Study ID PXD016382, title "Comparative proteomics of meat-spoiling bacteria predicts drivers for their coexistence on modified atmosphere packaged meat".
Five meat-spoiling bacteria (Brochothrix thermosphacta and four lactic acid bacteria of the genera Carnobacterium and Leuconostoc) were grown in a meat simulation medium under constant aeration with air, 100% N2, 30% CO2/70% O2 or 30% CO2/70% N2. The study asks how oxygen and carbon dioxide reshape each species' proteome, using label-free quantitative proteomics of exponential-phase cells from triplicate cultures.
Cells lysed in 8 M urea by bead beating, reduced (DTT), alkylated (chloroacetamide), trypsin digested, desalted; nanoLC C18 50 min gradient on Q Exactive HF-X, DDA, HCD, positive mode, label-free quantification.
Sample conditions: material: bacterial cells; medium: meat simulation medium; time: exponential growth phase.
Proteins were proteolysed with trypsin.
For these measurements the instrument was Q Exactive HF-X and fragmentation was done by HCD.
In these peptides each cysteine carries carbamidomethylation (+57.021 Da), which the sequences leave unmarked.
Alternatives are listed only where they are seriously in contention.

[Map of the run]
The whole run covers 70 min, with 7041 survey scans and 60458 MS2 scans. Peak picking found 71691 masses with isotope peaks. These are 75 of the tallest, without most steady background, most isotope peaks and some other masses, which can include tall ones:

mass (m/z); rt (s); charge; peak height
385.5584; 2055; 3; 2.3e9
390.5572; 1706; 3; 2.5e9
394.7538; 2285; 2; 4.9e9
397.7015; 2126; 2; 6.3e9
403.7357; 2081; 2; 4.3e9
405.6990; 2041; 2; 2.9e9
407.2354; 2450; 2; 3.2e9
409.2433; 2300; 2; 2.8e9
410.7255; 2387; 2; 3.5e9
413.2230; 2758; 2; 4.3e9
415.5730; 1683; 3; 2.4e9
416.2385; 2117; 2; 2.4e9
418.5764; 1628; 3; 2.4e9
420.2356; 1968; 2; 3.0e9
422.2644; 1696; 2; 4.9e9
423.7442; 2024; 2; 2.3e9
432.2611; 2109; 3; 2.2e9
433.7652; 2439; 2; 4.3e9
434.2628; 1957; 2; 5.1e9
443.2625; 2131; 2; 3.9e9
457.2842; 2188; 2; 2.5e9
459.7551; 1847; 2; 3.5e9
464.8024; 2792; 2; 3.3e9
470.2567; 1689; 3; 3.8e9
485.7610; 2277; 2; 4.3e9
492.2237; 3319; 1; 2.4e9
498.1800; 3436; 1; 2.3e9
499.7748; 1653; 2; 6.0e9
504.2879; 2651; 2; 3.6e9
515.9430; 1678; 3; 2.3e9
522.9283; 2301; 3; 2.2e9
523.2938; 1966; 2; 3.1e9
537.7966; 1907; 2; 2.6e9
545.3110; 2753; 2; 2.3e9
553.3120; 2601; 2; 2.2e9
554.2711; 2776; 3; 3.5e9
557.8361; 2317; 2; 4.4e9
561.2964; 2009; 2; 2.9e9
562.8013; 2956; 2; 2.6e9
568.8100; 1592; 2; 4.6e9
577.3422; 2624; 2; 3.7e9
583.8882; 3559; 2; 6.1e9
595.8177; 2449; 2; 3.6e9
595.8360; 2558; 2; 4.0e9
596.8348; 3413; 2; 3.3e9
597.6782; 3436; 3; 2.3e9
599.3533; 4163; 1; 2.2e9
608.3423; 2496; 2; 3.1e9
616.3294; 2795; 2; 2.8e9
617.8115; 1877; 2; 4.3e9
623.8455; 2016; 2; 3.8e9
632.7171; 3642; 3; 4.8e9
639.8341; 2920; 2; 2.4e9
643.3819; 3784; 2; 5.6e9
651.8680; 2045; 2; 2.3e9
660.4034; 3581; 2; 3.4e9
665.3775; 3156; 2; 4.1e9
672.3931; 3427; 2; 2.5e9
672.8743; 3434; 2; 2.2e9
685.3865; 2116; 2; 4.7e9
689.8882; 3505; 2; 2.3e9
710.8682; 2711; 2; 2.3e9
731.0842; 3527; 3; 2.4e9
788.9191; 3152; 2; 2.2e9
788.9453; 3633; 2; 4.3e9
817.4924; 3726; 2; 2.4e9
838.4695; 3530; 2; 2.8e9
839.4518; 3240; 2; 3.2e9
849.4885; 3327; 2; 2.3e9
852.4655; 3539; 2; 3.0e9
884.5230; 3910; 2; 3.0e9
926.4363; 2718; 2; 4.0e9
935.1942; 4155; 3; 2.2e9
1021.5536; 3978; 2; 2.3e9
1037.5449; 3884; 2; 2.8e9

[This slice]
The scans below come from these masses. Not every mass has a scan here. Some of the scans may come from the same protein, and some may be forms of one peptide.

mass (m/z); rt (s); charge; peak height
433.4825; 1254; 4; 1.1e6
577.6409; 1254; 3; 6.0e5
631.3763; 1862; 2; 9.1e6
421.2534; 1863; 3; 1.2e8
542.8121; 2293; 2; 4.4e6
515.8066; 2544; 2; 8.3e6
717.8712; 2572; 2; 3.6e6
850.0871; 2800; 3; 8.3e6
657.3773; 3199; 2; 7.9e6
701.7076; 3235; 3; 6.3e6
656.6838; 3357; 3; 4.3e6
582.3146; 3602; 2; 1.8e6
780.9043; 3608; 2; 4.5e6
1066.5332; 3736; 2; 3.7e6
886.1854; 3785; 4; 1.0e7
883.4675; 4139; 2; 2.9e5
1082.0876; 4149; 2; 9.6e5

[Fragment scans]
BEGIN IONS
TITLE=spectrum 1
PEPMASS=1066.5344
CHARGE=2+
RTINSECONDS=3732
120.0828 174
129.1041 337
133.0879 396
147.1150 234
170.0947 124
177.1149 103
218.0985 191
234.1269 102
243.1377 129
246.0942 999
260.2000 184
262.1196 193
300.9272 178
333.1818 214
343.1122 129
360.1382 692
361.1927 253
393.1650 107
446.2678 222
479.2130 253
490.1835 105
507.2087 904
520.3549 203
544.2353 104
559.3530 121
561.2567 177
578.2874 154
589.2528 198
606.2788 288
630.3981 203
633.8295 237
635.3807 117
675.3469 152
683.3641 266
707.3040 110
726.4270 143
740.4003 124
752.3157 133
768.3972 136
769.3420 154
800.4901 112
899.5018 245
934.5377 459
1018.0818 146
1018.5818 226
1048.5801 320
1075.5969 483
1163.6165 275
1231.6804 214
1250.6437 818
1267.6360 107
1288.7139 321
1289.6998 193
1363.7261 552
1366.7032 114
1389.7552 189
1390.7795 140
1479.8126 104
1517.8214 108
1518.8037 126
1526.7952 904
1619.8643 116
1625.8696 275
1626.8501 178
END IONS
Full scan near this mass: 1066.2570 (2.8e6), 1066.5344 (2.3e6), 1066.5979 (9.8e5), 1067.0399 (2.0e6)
Fragment annotation: 147.1150 [y(1) +K] | 260.2000 [y(2) +L] | 520.3549 [y(4) +FI] | 635.3807 [y(5) +D] | 934.5377 [y(8) +PTT] | 1048.5801 [y(9) +N] | 1163.6165 [y(10) +D] | 1250.6437 [y(11) +S] | 1363.7261 [y(12) +L] | 1526.7952 [y(13) +Y] | 1625.8696 [y(14) +V] | 246.0942 [b(2) +NM] | 360.1382 [b(3) +N] | 507.2087 [b(4) +F] | 606.2788 [b(5) +V] | 769.3420 [b(6) +Y] | 129.1041 [y(1)-H2O] | 343.1122 [b(3)-NH3] | 490.1835 [b(4)-NH3] | 589.2528 [b(5)-NH3] | 752.3157 [b(6)-NH3] | 218.0985 [a(2)] | 479.2130 [a(4)] | 578.2874 [a(5)] | 361.1927 [NFV internal] | 393.1650 [MNF internal] | 675.3469 [PTTDFI internal] | 120.0828 [immonium F]
Assignment: NMNFVYLSDNPTTDFILK
Estimated probability: 0.99
From: LysR family transcriptional regulator (BTBSAS_80106, A0A1D2LWC2)
Looks chimeric with: LEANGLKPEQGEVLVTGATGGVGSMAVALLADK [z=3] - 243.1377 [b(2)] | 333.1818 [y(3)] | 446.2678 [y(4)] | 559.3530 [y(5)] | 726.4270 [b(7)] | 1075.5969 [y(11)] | 1231.6804 [y(13)] | 1288.7139 [y(14)] | 1389.7552 [y(15)] | 1517.8214 [y(17)]

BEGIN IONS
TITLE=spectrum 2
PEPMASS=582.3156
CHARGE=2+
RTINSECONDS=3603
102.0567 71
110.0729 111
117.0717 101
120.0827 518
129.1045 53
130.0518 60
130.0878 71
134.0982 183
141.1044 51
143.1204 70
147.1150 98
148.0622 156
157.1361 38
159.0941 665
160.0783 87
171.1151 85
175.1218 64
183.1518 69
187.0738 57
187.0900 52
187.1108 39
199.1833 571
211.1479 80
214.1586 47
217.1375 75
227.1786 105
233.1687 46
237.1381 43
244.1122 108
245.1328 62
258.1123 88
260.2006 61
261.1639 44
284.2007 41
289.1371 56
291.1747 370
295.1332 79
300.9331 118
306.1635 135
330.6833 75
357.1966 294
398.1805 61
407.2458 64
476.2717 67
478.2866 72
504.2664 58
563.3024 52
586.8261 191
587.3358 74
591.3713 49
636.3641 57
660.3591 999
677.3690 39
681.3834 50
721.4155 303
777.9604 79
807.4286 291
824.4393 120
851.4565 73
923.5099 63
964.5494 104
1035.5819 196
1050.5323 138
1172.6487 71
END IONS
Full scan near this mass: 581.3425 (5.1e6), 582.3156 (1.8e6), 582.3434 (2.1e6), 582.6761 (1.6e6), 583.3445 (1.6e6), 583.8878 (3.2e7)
Fragment annotation: 175.1218 [y(1) +R] | 306.1635 [y(2) +M] | 476.2717 [y(4) +LG] | 563.3024 [y(5) +S] | 660.3591 [y(6) +P] | 330.6833 [y(6)++] | 807.4286 [y(7) +F] | 1050.5323 [y(9) +GW] | 171.1151 [b(2) +LG] | 357.1966 [b(3) +W] | 504.2664 [b(4) +F] | 289.1371 [y(2)-NH3] | 143.1204 [a(2)] | 217.1375 [FP-CO internal] | 244.1122 [GW internal] | 245.1328 [FP internal] | 120.0827 [immonium F] | 159.0941 [immonium W]
Assignment: LGWFPSLGMR
Estimated probability: 0.99
From: ABC transporter permease (appB, A0A1D2LCJ2)

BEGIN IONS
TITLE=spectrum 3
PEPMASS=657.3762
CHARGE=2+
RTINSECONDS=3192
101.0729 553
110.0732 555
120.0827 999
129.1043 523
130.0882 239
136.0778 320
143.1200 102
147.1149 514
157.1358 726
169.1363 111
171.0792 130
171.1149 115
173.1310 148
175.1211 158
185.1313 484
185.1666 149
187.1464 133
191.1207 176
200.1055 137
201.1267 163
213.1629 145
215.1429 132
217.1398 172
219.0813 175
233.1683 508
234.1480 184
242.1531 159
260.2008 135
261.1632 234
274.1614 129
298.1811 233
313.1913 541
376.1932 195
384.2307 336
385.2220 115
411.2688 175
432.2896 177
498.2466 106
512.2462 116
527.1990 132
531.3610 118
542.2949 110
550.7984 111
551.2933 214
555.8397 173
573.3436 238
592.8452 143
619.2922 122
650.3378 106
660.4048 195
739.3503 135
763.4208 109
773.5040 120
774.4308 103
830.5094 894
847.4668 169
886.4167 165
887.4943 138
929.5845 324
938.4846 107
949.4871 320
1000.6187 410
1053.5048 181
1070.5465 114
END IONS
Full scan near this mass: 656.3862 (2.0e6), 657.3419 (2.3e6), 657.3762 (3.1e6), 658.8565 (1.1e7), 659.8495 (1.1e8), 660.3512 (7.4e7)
Fragment annotation: no assignments
Assignment: none found

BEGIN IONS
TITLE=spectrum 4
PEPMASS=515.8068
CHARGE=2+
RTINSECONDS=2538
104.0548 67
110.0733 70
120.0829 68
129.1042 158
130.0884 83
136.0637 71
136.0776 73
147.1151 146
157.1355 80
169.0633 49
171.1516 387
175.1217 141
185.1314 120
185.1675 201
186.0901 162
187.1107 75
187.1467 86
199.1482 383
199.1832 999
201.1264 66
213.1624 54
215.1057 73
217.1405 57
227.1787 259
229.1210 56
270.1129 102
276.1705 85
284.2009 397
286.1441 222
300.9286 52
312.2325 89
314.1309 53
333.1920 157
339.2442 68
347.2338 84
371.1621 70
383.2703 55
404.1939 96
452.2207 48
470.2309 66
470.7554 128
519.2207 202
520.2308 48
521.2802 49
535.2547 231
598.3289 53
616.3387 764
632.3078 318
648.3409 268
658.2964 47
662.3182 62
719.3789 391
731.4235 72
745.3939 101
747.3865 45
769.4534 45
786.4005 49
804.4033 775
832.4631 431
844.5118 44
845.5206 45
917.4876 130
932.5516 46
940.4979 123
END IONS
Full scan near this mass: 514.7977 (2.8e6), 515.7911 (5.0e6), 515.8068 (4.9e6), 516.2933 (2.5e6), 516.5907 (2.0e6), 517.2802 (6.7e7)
Fragment annotation: 175.1217 [y(1) +R] | 333.1920 [y(3) +TG] | 535.2547 [y(5) +SD] | 648.3409 [y(6) +L] | 719.3789 [y(7) +A] | 832.4631 [y(8) +I] | 199.1482 [b(2) +VV] | 312.2325 [b(3) +I] | 383.2703 [b(4) +A] | 171.1516 [a(2)] | 284.2009 [VIA internal]
Assignment: VVIALSDTGR
Estimated probability: 0.99
From: MarR family transcriptional regulator (BTBSAS_110052, A0A1D2KYV2)

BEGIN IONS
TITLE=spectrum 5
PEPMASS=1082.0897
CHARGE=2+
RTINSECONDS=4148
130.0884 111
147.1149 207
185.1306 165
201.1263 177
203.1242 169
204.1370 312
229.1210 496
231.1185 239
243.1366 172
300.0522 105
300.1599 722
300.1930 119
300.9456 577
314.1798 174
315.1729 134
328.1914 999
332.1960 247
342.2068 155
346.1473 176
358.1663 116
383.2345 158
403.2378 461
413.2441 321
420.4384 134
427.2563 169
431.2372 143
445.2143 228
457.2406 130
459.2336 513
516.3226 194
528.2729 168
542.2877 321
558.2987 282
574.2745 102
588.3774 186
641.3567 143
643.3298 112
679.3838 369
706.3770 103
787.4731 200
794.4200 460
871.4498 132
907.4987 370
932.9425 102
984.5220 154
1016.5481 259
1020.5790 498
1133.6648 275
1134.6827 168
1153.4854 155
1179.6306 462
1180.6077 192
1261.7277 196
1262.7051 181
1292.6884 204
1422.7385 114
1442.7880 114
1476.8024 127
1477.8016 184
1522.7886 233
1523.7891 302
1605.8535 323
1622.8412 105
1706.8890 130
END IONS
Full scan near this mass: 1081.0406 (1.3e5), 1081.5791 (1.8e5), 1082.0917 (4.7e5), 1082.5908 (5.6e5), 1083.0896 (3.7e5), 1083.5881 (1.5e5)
Fragment annotation: 147.1149 [y(1) +K] | 204.1370 [y(2) +G] | 332.1960 [y(3) +Q] | 403.2378 [y(4) +A] | 516.3226 [y(5) +L] | 679.3838 [y(6) +Y] | 794.4200 [y(7) +D] | 907.4987 [y(8) +L] | 1020.5790 [y(9) +L] | 1133.6648 [y(10) +I] | 1261.7277 [y(11) +Q] | 1476.8024 [y(13) +NT] | 1605.8535 [y(14) +E] | 229.1210 [b(2) +LD] | 328.1914 [b(3) +V] | 459.2336 [b(4) +M] | 558.2987 [b(5) +V] | 130.0884 [y(1)-NH3] | 315.1729 [y(3)-NH3] | 1016.5481 [y(18)-H2O++] | 201.1263 [a(2)] | 300.1930 [a(3)] | 431.2372 [a(4)] | 185.1306 [LA internal] | 203.1242 [VM-CO internal] | 231.1185 [VM internal] | 342.2068 [LLD internal] | 346.1473 [DVM internal] | 445.2143 [DVMV internal] | 1477.8016 [y(13) 13C]
Assignment: LDVMVENTQILLDYLAQGK
Estimated probability: 0.99
From: LysR family transcriptional regulator (BTBSAS_80106, A0A1D2LWC2)

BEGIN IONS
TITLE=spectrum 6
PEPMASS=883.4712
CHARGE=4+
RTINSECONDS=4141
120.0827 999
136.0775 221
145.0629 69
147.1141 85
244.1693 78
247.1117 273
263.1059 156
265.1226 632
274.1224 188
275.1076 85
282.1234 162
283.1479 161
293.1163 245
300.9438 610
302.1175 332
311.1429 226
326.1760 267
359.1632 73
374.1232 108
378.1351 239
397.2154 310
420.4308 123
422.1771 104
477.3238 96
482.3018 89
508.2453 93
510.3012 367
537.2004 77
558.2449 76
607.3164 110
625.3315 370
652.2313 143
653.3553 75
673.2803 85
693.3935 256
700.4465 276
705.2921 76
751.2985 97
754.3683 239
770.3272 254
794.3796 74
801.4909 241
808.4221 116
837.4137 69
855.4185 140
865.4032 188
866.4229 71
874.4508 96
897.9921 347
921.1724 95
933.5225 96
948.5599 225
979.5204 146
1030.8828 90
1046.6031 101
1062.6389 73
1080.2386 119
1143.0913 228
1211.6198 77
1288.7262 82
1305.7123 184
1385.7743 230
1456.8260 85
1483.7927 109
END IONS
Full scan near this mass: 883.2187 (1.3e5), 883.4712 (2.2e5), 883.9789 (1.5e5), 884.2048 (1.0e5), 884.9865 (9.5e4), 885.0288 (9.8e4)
Fragment annotation: 147.1141 [y(1) +K] | 700.4465 [y(6)] | 801.4909 [y(7) +T] | 948.5599 [y(8) +F] | 1305.7123 [y(11) +DEL] | 653.3553 [y(11)++] | 1143.0913 [y(20)++] | 1211.6198 [y(21)++ +H] | 921.1724 [y(24)+++ +ILL] | 1030.8828 [y(27)+++ +DDV] | 293.1163 [b(2) +EY] | 275.1076 [b(2)-H2O] | 422.1771 [b(3)-H2O] | 537.2004 [b(4)-H2O] | 652.2313 [b(5)-H2O] | 751.2985 [b(6)-H2O] | 265.1226 [a(2)] | 378.1351 [FDD internal] | 477.3238 [ILLH internal] | 120.0827 [immonium F] | 136.0775 [immonium Y]
Assignment: EYFDDVILLHPDYTLFGSVDELFTPQSLKK as its M+1 isotope
Estimated probability: 0.90
From: Manganese ABC transporter ATP-binding protein (CNY62_04345, A0A1D2L3V3)

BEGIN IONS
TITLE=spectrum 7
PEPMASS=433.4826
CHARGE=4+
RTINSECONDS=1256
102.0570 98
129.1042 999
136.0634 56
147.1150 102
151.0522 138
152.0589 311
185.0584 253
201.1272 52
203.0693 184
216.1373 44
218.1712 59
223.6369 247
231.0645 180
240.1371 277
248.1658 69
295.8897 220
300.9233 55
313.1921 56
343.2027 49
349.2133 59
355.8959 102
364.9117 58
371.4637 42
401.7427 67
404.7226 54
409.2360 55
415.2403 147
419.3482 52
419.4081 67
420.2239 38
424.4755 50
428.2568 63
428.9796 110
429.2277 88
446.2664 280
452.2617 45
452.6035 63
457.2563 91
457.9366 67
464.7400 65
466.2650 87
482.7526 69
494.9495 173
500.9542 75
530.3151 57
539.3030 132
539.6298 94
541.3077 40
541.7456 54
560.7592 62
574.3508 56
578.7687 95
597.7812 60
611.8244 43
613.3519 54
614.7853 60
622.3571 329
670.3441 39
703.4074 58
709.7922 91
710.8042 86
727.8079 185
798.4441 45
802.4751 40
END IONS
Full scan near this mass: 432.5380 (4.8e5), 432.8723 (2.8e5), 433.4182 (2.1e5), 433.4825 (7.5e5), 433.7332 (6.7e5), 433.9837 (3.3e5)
Fragment annotation: 147.1150 [y(1) +K] | 248.1658 [y(2) +T] | 349.2133 [y(3) +T] | 446.2664 [y(4) +P] | 223.6369 [y(4)++] | 703.4074 [y(6) +EK] | 802.4751 [y(7) +V] | 401.7427 [y(7)++] | 466.2650 [y(8)++ +E] | 530.3151 [y(9)++ +K] | 622.3571 [y(11)++ +PS] | 415.2403 [y(11)+++] | 457.9366 [y(12)+++ +K] | 500.9542 [y(13)+++ +E] | 404.7226 [y(14)++++ +D] | 231.0645 [b(2) +DD] | 129.1042 [y(1)-H2O] | 428.2568 [y(4)-H2O] | 343.2027 [y(6)-H2O++] | 457.2563 [y(8)-H2O++] | 613.3519 [y(11)-H2O++] | 203.0693 [a(2)] | 428.9796 [p-H2O++++] | 313.1921 [KPS internal] | 541.3077 [PSKEV internal] | 102.0570 [immonium E] | 429.2277 [p-H2O++++ 13C]
Assignment: DDEKPSKEVEKPTTK
Estimated probability: 0.99
From: Gram-positive cocci surface proteins LPxTG domain-containing protein (CNY62_05655, A0A291BXI3)

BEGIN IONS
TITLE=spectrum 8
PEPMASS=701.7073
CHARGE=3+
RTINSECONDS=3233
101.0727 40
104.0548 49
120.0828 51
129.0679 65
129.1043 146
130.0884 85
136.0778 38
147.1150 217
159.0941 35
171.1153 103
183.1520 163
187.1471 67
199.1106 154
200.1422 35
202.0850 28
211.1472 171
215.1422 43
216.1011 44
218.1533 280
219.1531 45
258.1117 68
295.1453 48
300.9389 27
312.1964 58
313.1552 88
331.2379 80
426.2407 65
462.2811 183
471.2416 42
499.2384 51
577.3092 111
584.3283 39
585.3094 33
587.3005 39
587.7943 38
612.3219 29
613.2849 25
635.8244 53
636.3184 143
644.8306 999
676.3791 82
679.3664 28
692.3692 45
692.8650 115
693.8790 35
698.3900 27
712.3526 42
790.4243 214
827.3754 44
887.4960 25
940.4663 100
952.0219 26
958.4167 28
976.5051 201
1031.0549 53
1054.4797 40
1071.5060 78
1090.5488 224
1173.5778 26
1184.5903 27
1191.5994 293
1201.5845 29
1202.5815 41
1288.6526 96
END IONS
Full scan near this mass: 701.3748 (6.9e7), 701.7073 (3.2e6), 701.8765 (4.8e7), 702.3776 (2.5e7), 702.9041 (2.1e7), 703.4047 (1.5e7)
Fragment annotation: 147.1150 [y(1) +K] | 218.1533 [y(2) +A] | 585.3094 [y(5) +FGY] | 698.3900 [y(6) +L] | 202.0850 [b(2) +SN] | 129.1043 [y(1)-H2O] | 130.0884 [y(1)-NH3] | 200.1422 [y(2)-H2O] | 101.0727 [immonium Q] | 120.0828 [immonium F] | 136.0778 [immonium Y]
Assignment: SNTINQLKEDYVLFGYAK
Estimated probability: 0.80
From: ABC transporter permease (appB, A0A1D2LCJ2), if the peptide is right
Looks chimeric with: IPTNWNVDMLAK [z=2] - 211.1472 [b(2)] | 312.1964 [b(3)] | 331.2379 [y(3)] | 426.2407 [b(4)] | 462.2811 [y(4)] | 577.3092 [y(5)] | 612.3219 [b(5)] | 676.3791 [y(6)] | 790.4243 [y(7)] | 940.4663 [b(8)] | 976.5051 [y(8)] | 1071.5060 [b(9)] | 1090.5488 [y(9)] | 1184.5903 [b(10)] | 1191.5994 [y(10)] | 1288.6526 [y(11)]

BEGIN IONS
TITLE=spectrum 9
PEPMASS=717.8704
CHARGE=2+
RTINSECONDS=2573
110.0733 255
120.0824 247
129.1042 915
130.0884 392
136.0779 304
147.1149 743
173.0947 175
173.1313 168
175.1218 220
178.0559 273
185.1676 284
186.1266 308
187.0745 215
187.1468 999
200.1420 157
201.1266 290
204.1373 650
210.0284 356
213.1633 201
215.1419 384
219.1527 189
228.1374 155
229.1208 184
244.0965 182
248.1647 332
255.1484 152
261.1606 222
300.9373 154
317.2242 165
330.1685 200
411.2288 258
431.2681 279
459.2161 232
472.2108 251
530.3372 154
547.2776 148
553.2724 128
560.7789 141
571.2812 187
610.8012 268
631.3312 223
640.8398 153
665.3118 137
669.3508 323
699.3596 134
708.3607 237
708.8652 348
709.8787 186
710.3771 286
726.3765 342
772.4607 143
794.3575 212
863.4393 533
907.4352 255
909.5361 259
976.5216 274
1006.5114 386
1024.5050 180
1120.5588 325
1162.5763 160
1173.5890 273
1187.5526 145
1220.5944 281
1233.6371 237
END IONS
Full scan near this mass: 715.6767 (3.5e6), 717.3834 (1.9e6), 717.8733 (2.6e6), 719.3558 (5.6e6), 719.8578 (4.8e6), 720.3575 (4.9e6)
Fragment annotation: 147.1149 [y(1) +K] | 248.1647 [y(2) +T] | 411.2288 [y(3) +Y] | 726.3765 [y(6) +SLD] | 863.4393 [y(7) +H] | 976.5216 [y(8) +L] | 1220.5944 [y(10) +DE] | 610.8012 [y(10)++] | 215.1419 [b(2) +TL] | 330.1685 [b(3) +D] | 459.2161 [b(4) +E] | 1024.5050 [b(9)] | 129.1042 [y(1)-H2O] | 130.0884 [y(1)-NH3] | 708.3607 [y(6)-H2O] | 187.1468 [a(2)] | 708.8652 [p-H2O++] | 110.0733 [immonium H] | 136.0779 [immonium Y]
Assignment: TLDELHSLDYTK
Estimated probability: 0.99
From: LysR family transcriptional regulator (BTBSAS_80106, A0A1D2LWC2)

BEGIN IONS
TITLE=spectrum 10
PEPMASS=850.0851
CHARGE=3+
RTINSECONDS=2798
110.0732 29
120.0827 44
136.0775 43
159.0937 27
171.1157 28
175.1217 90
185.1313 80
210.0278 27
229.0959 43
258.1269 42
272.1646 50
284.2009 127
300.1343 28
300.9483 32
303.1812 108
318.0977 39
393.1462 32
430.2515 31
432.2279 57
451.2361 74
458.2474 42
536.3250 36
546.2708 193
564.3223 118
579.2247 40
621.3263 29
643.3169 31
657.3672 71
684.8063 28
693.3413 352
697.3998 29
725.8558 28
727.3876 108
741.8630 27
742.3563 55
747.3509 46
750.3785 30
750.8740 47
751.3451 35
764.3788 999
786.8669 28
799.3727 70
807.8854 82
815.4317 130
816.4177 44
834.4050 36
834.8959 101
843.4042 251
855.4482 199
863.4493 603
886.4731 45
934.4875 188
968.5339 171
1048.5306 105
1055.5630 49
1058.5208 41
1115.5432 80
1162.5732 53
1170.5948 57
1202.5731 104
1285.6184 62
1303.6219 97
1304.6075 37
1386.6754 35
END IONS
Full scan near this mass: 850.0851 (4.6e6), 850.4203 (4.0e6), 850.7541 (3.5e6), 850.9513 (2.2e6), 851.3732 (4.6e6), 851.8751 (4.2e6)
Fragment annotation: 175.1217 [y(1) +R] | 303.1812 [y(2) +Q] | 432.2279 [y(3) +E] | 546.2708 [y(4) +N] | 693.3413 [y(5) +F] | 764.3788 [y(6) +A] | 863.4493 [y(7) +V] | 934.4875 [y(8) +A] | 1048.5306 [y(9) +N] | 1162.5732 [y(10) +N] | 185.1313 [b(2) +LA] | 451.2361 [b(4) +EH] | 564.3223 [b(5) +L] | 727.3876 [b(6) +Y] | 855.4482 [b(7) +Q] | 968.5339 [b(8) +L] | 1055.5630 [b(9) +S] | 1170.5948 [b(10) +D] | 1285.6184 [b(11) +D] | 643.3169 [b(11)++] | 1386.6754 [b(12) +T] | 807.8854 [b(14)++ +NN] | 843.4042 [b(15)++ +A] | 747.3509 [y(6)-NH3] | 741.8630 [b(13)-H2O++] | 742.3563 [b(13)-NH3++] | 799.3727 [b(14)-NH3++] | 834.4050 [b(15)-H2O++] | 834.8959 [b(15)-NH3++] | 536.3250 [a(5)] | 171.1157 [AV internal] | 229.0959 [NN internal] | 300.1343 [NNA internal] | 318.0977 [SDD internal] | 110.0732 [immonium H] | 120.0827 [immonium F] | 136.0775 [immonium Y]
Assignment: LAEHLYQLSDDTNNAVAFNEQR
Estimated probability: 0.99
From: DUF2508 domain-containing protein (BTBSAS_60040, A0A1D2KGL4)

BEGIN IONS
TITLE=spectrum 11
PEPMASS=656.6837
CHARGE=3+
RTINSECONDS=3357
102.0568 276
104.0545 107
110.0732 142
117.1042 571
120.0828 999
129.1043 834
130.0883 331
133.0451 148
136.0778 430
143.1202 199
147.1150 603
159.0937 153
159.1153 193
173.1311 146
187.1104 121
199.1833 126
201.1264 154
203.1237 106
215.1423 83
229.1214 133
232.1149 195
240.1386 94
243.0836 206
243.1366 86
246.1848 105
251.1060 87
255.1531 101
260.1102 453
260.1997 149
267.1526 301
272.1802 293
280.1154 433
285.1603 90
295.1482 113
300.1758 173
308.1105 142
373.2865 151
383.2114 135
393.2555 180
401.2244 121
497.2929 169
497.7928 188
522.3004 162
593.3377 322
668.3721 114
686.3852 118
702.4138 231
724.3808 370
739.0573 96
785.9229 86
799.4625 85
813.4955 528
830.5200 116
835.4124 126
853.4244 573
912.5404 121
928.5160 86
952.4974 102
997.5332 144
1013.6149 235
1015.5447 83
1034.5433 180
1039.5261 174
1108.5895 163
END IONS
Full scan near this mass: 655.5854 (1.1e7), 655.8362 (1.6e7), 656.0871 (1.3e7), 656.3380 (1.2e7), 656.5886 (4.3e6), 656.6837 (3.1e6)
Fragment annotation: 147.1150 [y(1) +K] | 246.1848 [y(2) +V] | 393.2555 [y(3) +F] | 522.3004 [y(4) +E] | 593.3377 [y(5) +A] | 724.3808 [y(6) +M] | 853.4244 [y(7) +E] | 952.4974 [y(8) +V] | 1039.5261 [y(9) +S] | 300.1758 [b(5)++] | 686.3852 [b(6) +S] | 799.4625 [b(7) +L] | 928.5160 [b(8) +E] | 1015.5447 [b(9) +S] | 129.1043 [y(1)-H2O] | 130.0883 [y(1)-NH3] | 835.4124 [y(7)-H2O] | 240.1386 [b(2)-H2O] | 668.3721 [b(6)-H2O] | 997.5332 [b(9)-H2O] | 102.0568 [a(1)] | 104.0545 [immonium M] | 120.0828 [immonium F]
Assignment: EKVIESLESVEMAEFVK as its M+1 isotope
Estimated probability: 0.99
From: Manganese ABC transporter ATP-binding protein (CNY62_04345, A0A1D2L3V3)

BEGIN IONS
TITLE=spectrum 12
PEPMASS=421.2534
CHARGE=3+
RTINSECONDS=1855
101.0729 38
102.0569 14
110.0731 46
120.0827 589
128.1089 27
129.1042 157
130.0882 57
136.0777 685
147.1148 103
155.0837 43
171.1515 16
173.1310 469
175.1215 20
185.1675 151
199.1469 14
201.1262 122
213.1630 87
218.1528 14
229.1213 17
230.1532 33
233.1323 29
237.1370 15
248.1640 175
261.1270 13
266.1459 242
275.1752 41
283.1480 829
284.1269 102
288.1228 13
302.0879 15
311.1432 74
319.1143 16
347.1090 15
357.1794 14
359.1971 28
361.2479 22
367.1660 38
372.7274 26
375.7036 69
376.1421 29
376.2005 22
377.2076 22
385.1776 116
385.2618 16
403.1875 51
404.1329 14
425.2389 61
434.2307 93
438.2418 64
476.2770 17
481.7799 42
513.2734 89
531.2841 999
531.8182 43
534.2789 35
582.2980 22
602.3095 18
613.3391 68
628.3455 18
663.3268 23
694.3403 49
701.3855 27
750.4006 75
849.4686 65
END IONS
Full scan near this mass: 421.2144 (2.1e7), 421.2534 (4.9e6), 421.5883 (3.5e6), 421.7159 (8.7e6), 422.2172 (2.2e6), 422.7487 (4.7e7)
Fragment annotation: 147.1148 [y(1) +K] | 248.1640 [y(2) +T] | 361.2479 [y(3) +L] | 476.2770 [y(4) +D] | 613.3391 [y(5) +H] | 750.4006 [y(6) +H] | 375.7036 [y(6)++] | 849.4686 [y(7) +V] | 425.2389 [y(7)++] | 481.7799 [y(8)++ +I] | 201.1262 [b(2) +TV] | 129.1042 [y(1)-H2O] | 130.0882 [y(1)-NH3] | 230.1532 [y(2)-H2O] | 173.1310 [a(2)] | 110.0731 [immonium H]
Assignment: TVVIVHHDLTK
Estimated probability: 0.99
From: Manganese ABC transporter ATP-binding protein (CNY62_04345, A0A1D2L3V3)

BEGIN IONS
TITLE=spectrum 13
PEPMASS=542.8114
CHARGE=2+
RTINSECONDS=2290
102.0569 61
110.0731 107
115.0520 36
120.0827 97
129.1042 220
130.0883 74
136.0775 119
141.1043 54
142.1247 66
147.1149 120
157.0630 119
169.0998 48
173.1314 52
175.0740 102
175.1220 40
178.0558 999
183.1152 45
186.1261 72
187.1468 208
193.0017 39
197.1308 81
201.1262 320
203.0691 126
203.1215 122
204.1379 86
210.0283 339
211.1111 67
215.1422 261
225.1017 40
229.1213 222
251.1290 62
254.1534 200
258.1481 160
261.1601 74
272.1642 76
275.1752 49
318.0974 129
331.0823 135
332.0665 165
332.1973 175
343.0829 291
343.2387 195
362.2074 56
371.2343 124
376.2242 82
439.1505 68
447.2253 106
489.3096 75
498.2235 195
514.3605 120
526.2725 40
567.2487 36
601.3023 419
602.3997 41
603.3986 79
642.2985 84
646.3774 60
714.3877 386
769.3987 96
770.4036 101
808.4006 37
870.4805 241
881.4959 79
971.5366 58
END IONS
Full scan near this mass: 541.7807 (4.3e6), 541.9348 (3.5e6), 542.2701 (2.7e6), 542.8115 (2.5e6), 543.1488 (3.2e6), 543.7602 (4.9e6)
Fragment annotation: 147.1149 [y(1) +K] | 204.1379 [y(2) +G] | 275.1752 [y(3) +A] | 332.1973 [y(4) +G] | 447.2253 [y(5) +N(+0.98)] | 601.3023 [y(7) +GP] | 714.3877 [y(8) +L] | 870.4805 [y(10) +GV] | 971.5366 [y(11) +T] | 215.1422 [b(2) +LT] | 272.1642 [b(3) +G] | 371.2343 [b(4) +V] | 129.1042 [y(1)-H2O] | 130.0883 [y(1)-NH3] | 186.1261 [y(2)-H2O] | 258.1481 [y(3)-NH3] | 197.1308 [b(2)-H2O] | 254.1534 [b(3)-H2O] | 187.1468 [a(2)] | 343.2387 [a(4)]
Assignment: LTGVLGPN(+0.98)GAGK
Estimated probability: 0.99
From: Manganese ABC transporter ATP-binding protein (CNY62_04345, A0A1D2L3V3)

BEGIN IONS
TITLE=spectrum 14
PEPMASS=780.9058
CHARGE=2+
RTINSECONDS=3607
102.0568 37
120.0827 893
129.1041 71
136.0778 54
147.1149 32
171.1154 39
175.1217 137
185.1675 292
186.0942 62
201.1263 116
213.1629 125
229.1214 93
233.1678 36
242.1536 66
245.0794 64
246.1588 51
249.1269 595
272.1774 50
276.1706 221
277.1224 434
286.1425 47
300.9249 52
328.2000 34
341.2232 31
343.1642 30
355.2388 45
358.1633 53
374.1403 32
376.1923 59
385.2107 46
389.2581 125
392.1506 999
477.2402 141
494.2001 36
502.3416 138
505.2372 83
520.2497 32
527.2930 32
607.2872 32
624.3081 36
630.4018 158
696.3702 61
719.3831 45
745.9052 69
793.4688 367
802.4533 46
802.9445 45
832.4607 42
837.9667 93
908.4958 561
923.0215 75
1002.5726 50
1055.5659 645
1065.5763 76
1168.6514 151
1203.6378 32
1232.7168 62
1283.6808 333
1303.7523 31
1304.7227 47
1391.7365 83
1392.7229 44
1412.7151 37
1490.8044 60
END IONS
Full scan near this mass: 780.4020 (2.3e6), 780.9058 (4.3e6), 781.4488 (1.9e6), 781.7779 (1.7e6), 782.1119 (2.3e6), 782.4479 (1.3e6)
Fragment annotation: 175.1217 [y(1) +R] | 276.1706 [y(2) +T] | 389.2581 [y(3) +I] | 502.3416 [y(4) +L] | 630.4018 [y(5) +Q] | 793.4688 [y(6) +Y] | 908.4958 [y(7) +D] | 1055.5659 [y(8) +F] | 1168.6514 [y(9) +L] | 1283.6808 [y(10) +D] | 1412.7151 [y(11) +E] | 277.1224 [b(2) +FE] | 392.1506 [b(3) +D] | 505.2372 [b(4) +L] | 374.1403 [b(3)-H2O] | 249.1269 [a(2)] | 477.2402 [a(4)] | 201.1263 [DL-CO internal] | 229.1214 [DL internal] | 242.1536 [QL internal] | 245.0794 [ED internal] | 355.2388 [QLI internal] | 358.1633 [EDL internal] | 376.1923 [DLF internal] | 520.2497 [DYQL internal] | 102.0568 [immonium E] | 120.0827 [immonium F] | 136.0778 [immonium Y]
Assignment: FEDLFDYQLITR as its M+1 isotope
Estimated probability: 0.99
From: LysR family transcriptional regulator (BTBSAS_80106, A0A1D2LWC2)

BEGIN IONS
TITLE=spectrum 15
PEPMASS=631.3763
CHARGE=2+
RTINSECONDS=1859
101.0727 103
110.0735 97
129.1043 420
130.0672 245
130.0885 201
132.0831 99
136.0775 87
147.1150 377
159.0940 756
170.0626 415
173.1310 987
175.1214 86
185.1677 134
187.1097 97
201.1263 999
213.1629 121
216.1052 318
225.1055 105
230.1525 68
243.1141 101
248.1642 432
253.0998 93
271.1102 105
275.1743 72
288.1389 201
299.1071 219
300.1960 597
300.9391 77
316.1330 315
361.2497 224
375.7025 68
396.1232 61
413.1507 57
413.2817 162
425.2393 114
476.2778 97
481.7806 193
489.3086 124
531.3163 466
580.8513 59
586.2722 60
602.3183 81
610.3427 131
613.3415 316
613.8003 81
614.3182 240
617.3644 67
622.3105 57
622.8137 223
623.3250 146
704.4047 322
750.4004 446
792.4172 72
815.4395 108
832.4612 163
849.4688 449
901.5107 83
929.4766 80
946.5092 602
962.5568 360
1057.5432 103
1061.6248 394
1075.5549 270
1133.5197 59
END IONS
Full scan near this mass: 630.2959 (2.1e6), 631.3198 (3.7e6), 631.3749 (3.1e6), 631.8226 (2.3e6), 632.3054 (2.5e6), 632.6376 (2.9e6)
The same neutral mass as scan 12, at another charge and at about the same time. Recurring here: that scan's y(3), y(4), y(5), y(6), y(6)++, y(7), y(7)++ and y(8)++.
Fragment annotation: 147.1150 [y(1) +K] | 248.1642 [y(2) +T] | 361.2497 [y(3) +L] | 476.2778 [y(4) +D] | 613.3415 [y(5) +H] | 750.4004 [y(6) +H] | 375.7025 [y(6)++] | 849.4688 [y(7) +V] | 425.2393 [y(7)++] | 962.5568 [y(8) +I] | 481.7806 [y(8)++] | 1061.6248 [y(9) +V] | 531.3163 [y(9)++] | 580.8513 [y(10)++ +V] | 201.1263 [b(2) +TV] | 300.1960 [b(3) +V] | 413.2817 [b(4) +I] | 129.1043 [y(1)-H2O] | 130.0885 [y(1)-NH3] | 230.1525 [y(2)-H2O] | 173.1310 [a(2)] | 185.1677 [VI-CO internal] | 213.1629 [VI internal] | 110.0735 [immonium H]
Assignment: TVVIVHHDLTK
Estimated probability: 0.99
From: Manganese ABC transporter ATP-binding protein (CNY62_04345, A0A1D2L3V3)
Looks chimeric with: WENQSQQLTK [z=2] - 316.1330 [b(2)] | 489.3086 [y(4)] | 704.4047 [y(6)] | 832.4612 [y(7)] | 946.5092 [y(8)] | 1075.5549 [y(9)]

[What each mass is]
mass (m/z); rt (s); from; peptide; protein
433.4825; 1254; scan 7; DDEKPSKEVEKPTTK; Gram-positive cocci surface proteins LPxTG domain-containing protein (A0A291BXI3)
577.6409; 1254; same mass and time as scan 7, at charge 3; DDEKPSKEVEKPTTK; Gram-positive cocci surface proteins LPxTG domain-containing protein (A0A291BXI3)
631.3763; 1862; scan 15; TVVIVHHDLTK; Manganese ABC transporter ATP-binding protein (A0A1D2L3V3)
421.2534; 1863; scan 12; TVVIVHHDLTK; Manganese ABC transporter ATP-binding protein (A0A1D2L3V3)
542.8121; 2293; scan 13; LTGVLGPN(+0.98)GAGK; Manganese ABC transporter ATP-binding protein (A0A1D2L3V3)
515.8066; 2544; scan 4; VVIALSDTGR; MarR family transcriptional regulator (A0A1D2KYV2)
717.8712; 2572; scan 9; TLDELHSLDYTK; LysR family transcriptional regulator (A0A1D2LWC2)
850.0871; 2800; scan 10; LAEHLYQLSDDTNNAVAFNEQR; DUF2508 domain-containing protein (A0A1D2KGL4)
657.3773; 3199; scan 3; unknown; -
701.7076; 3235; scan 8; SNTINQLKEDYVLFGYAK (uncertain); appB, if the peptide is right
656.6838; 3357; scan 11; EKVIESLESVEMAEFVK as its M+1 isotope; Manganese ABC transporter ATP-binding protein (A0A1D2L3V3)
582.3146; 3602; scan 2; LGWFPSLGMR; appB
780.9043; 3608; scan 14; FEDLFDYQLITR as its M+1 isotope; LysR family transcriptional regulator (A0A1D2LWC2)
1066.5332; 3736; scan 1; NMNFVYLSDNPTTDFILK; LysR family transcriptional regulator (A0A1D2LWC2)
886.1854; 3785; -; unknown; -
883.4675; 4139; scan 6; EYFDDVILLHPDYTLFGSVDELFTPQSLKK as its M+1 isotope; Manganese ABC transporter ATP-binding protein (A0A1D2L3V3)
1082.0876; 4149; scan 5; LDVMVENTQILLDYLAQGK; LysR family transcriptional regulator (A0A1D2LWC2)

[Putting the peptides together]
- Scans 1, 5, 9 and 14: 4 peptides of LysR family transcriptional regulator (BTBSAS_80106, A0A1D2LWC2). These scans cover residues 78-89, 119-137, 179-190 and 266-283 of its 289 residues.
- Scans 6, 11, 12, 13 and 15: 4 peptides of Manganese ABC transporter ATP-binding protein (CNY62_04345, A0A1D2L3V3). These scans cover residues 28-39, 107-123, 180-190 and 193-222 of its 230 residues.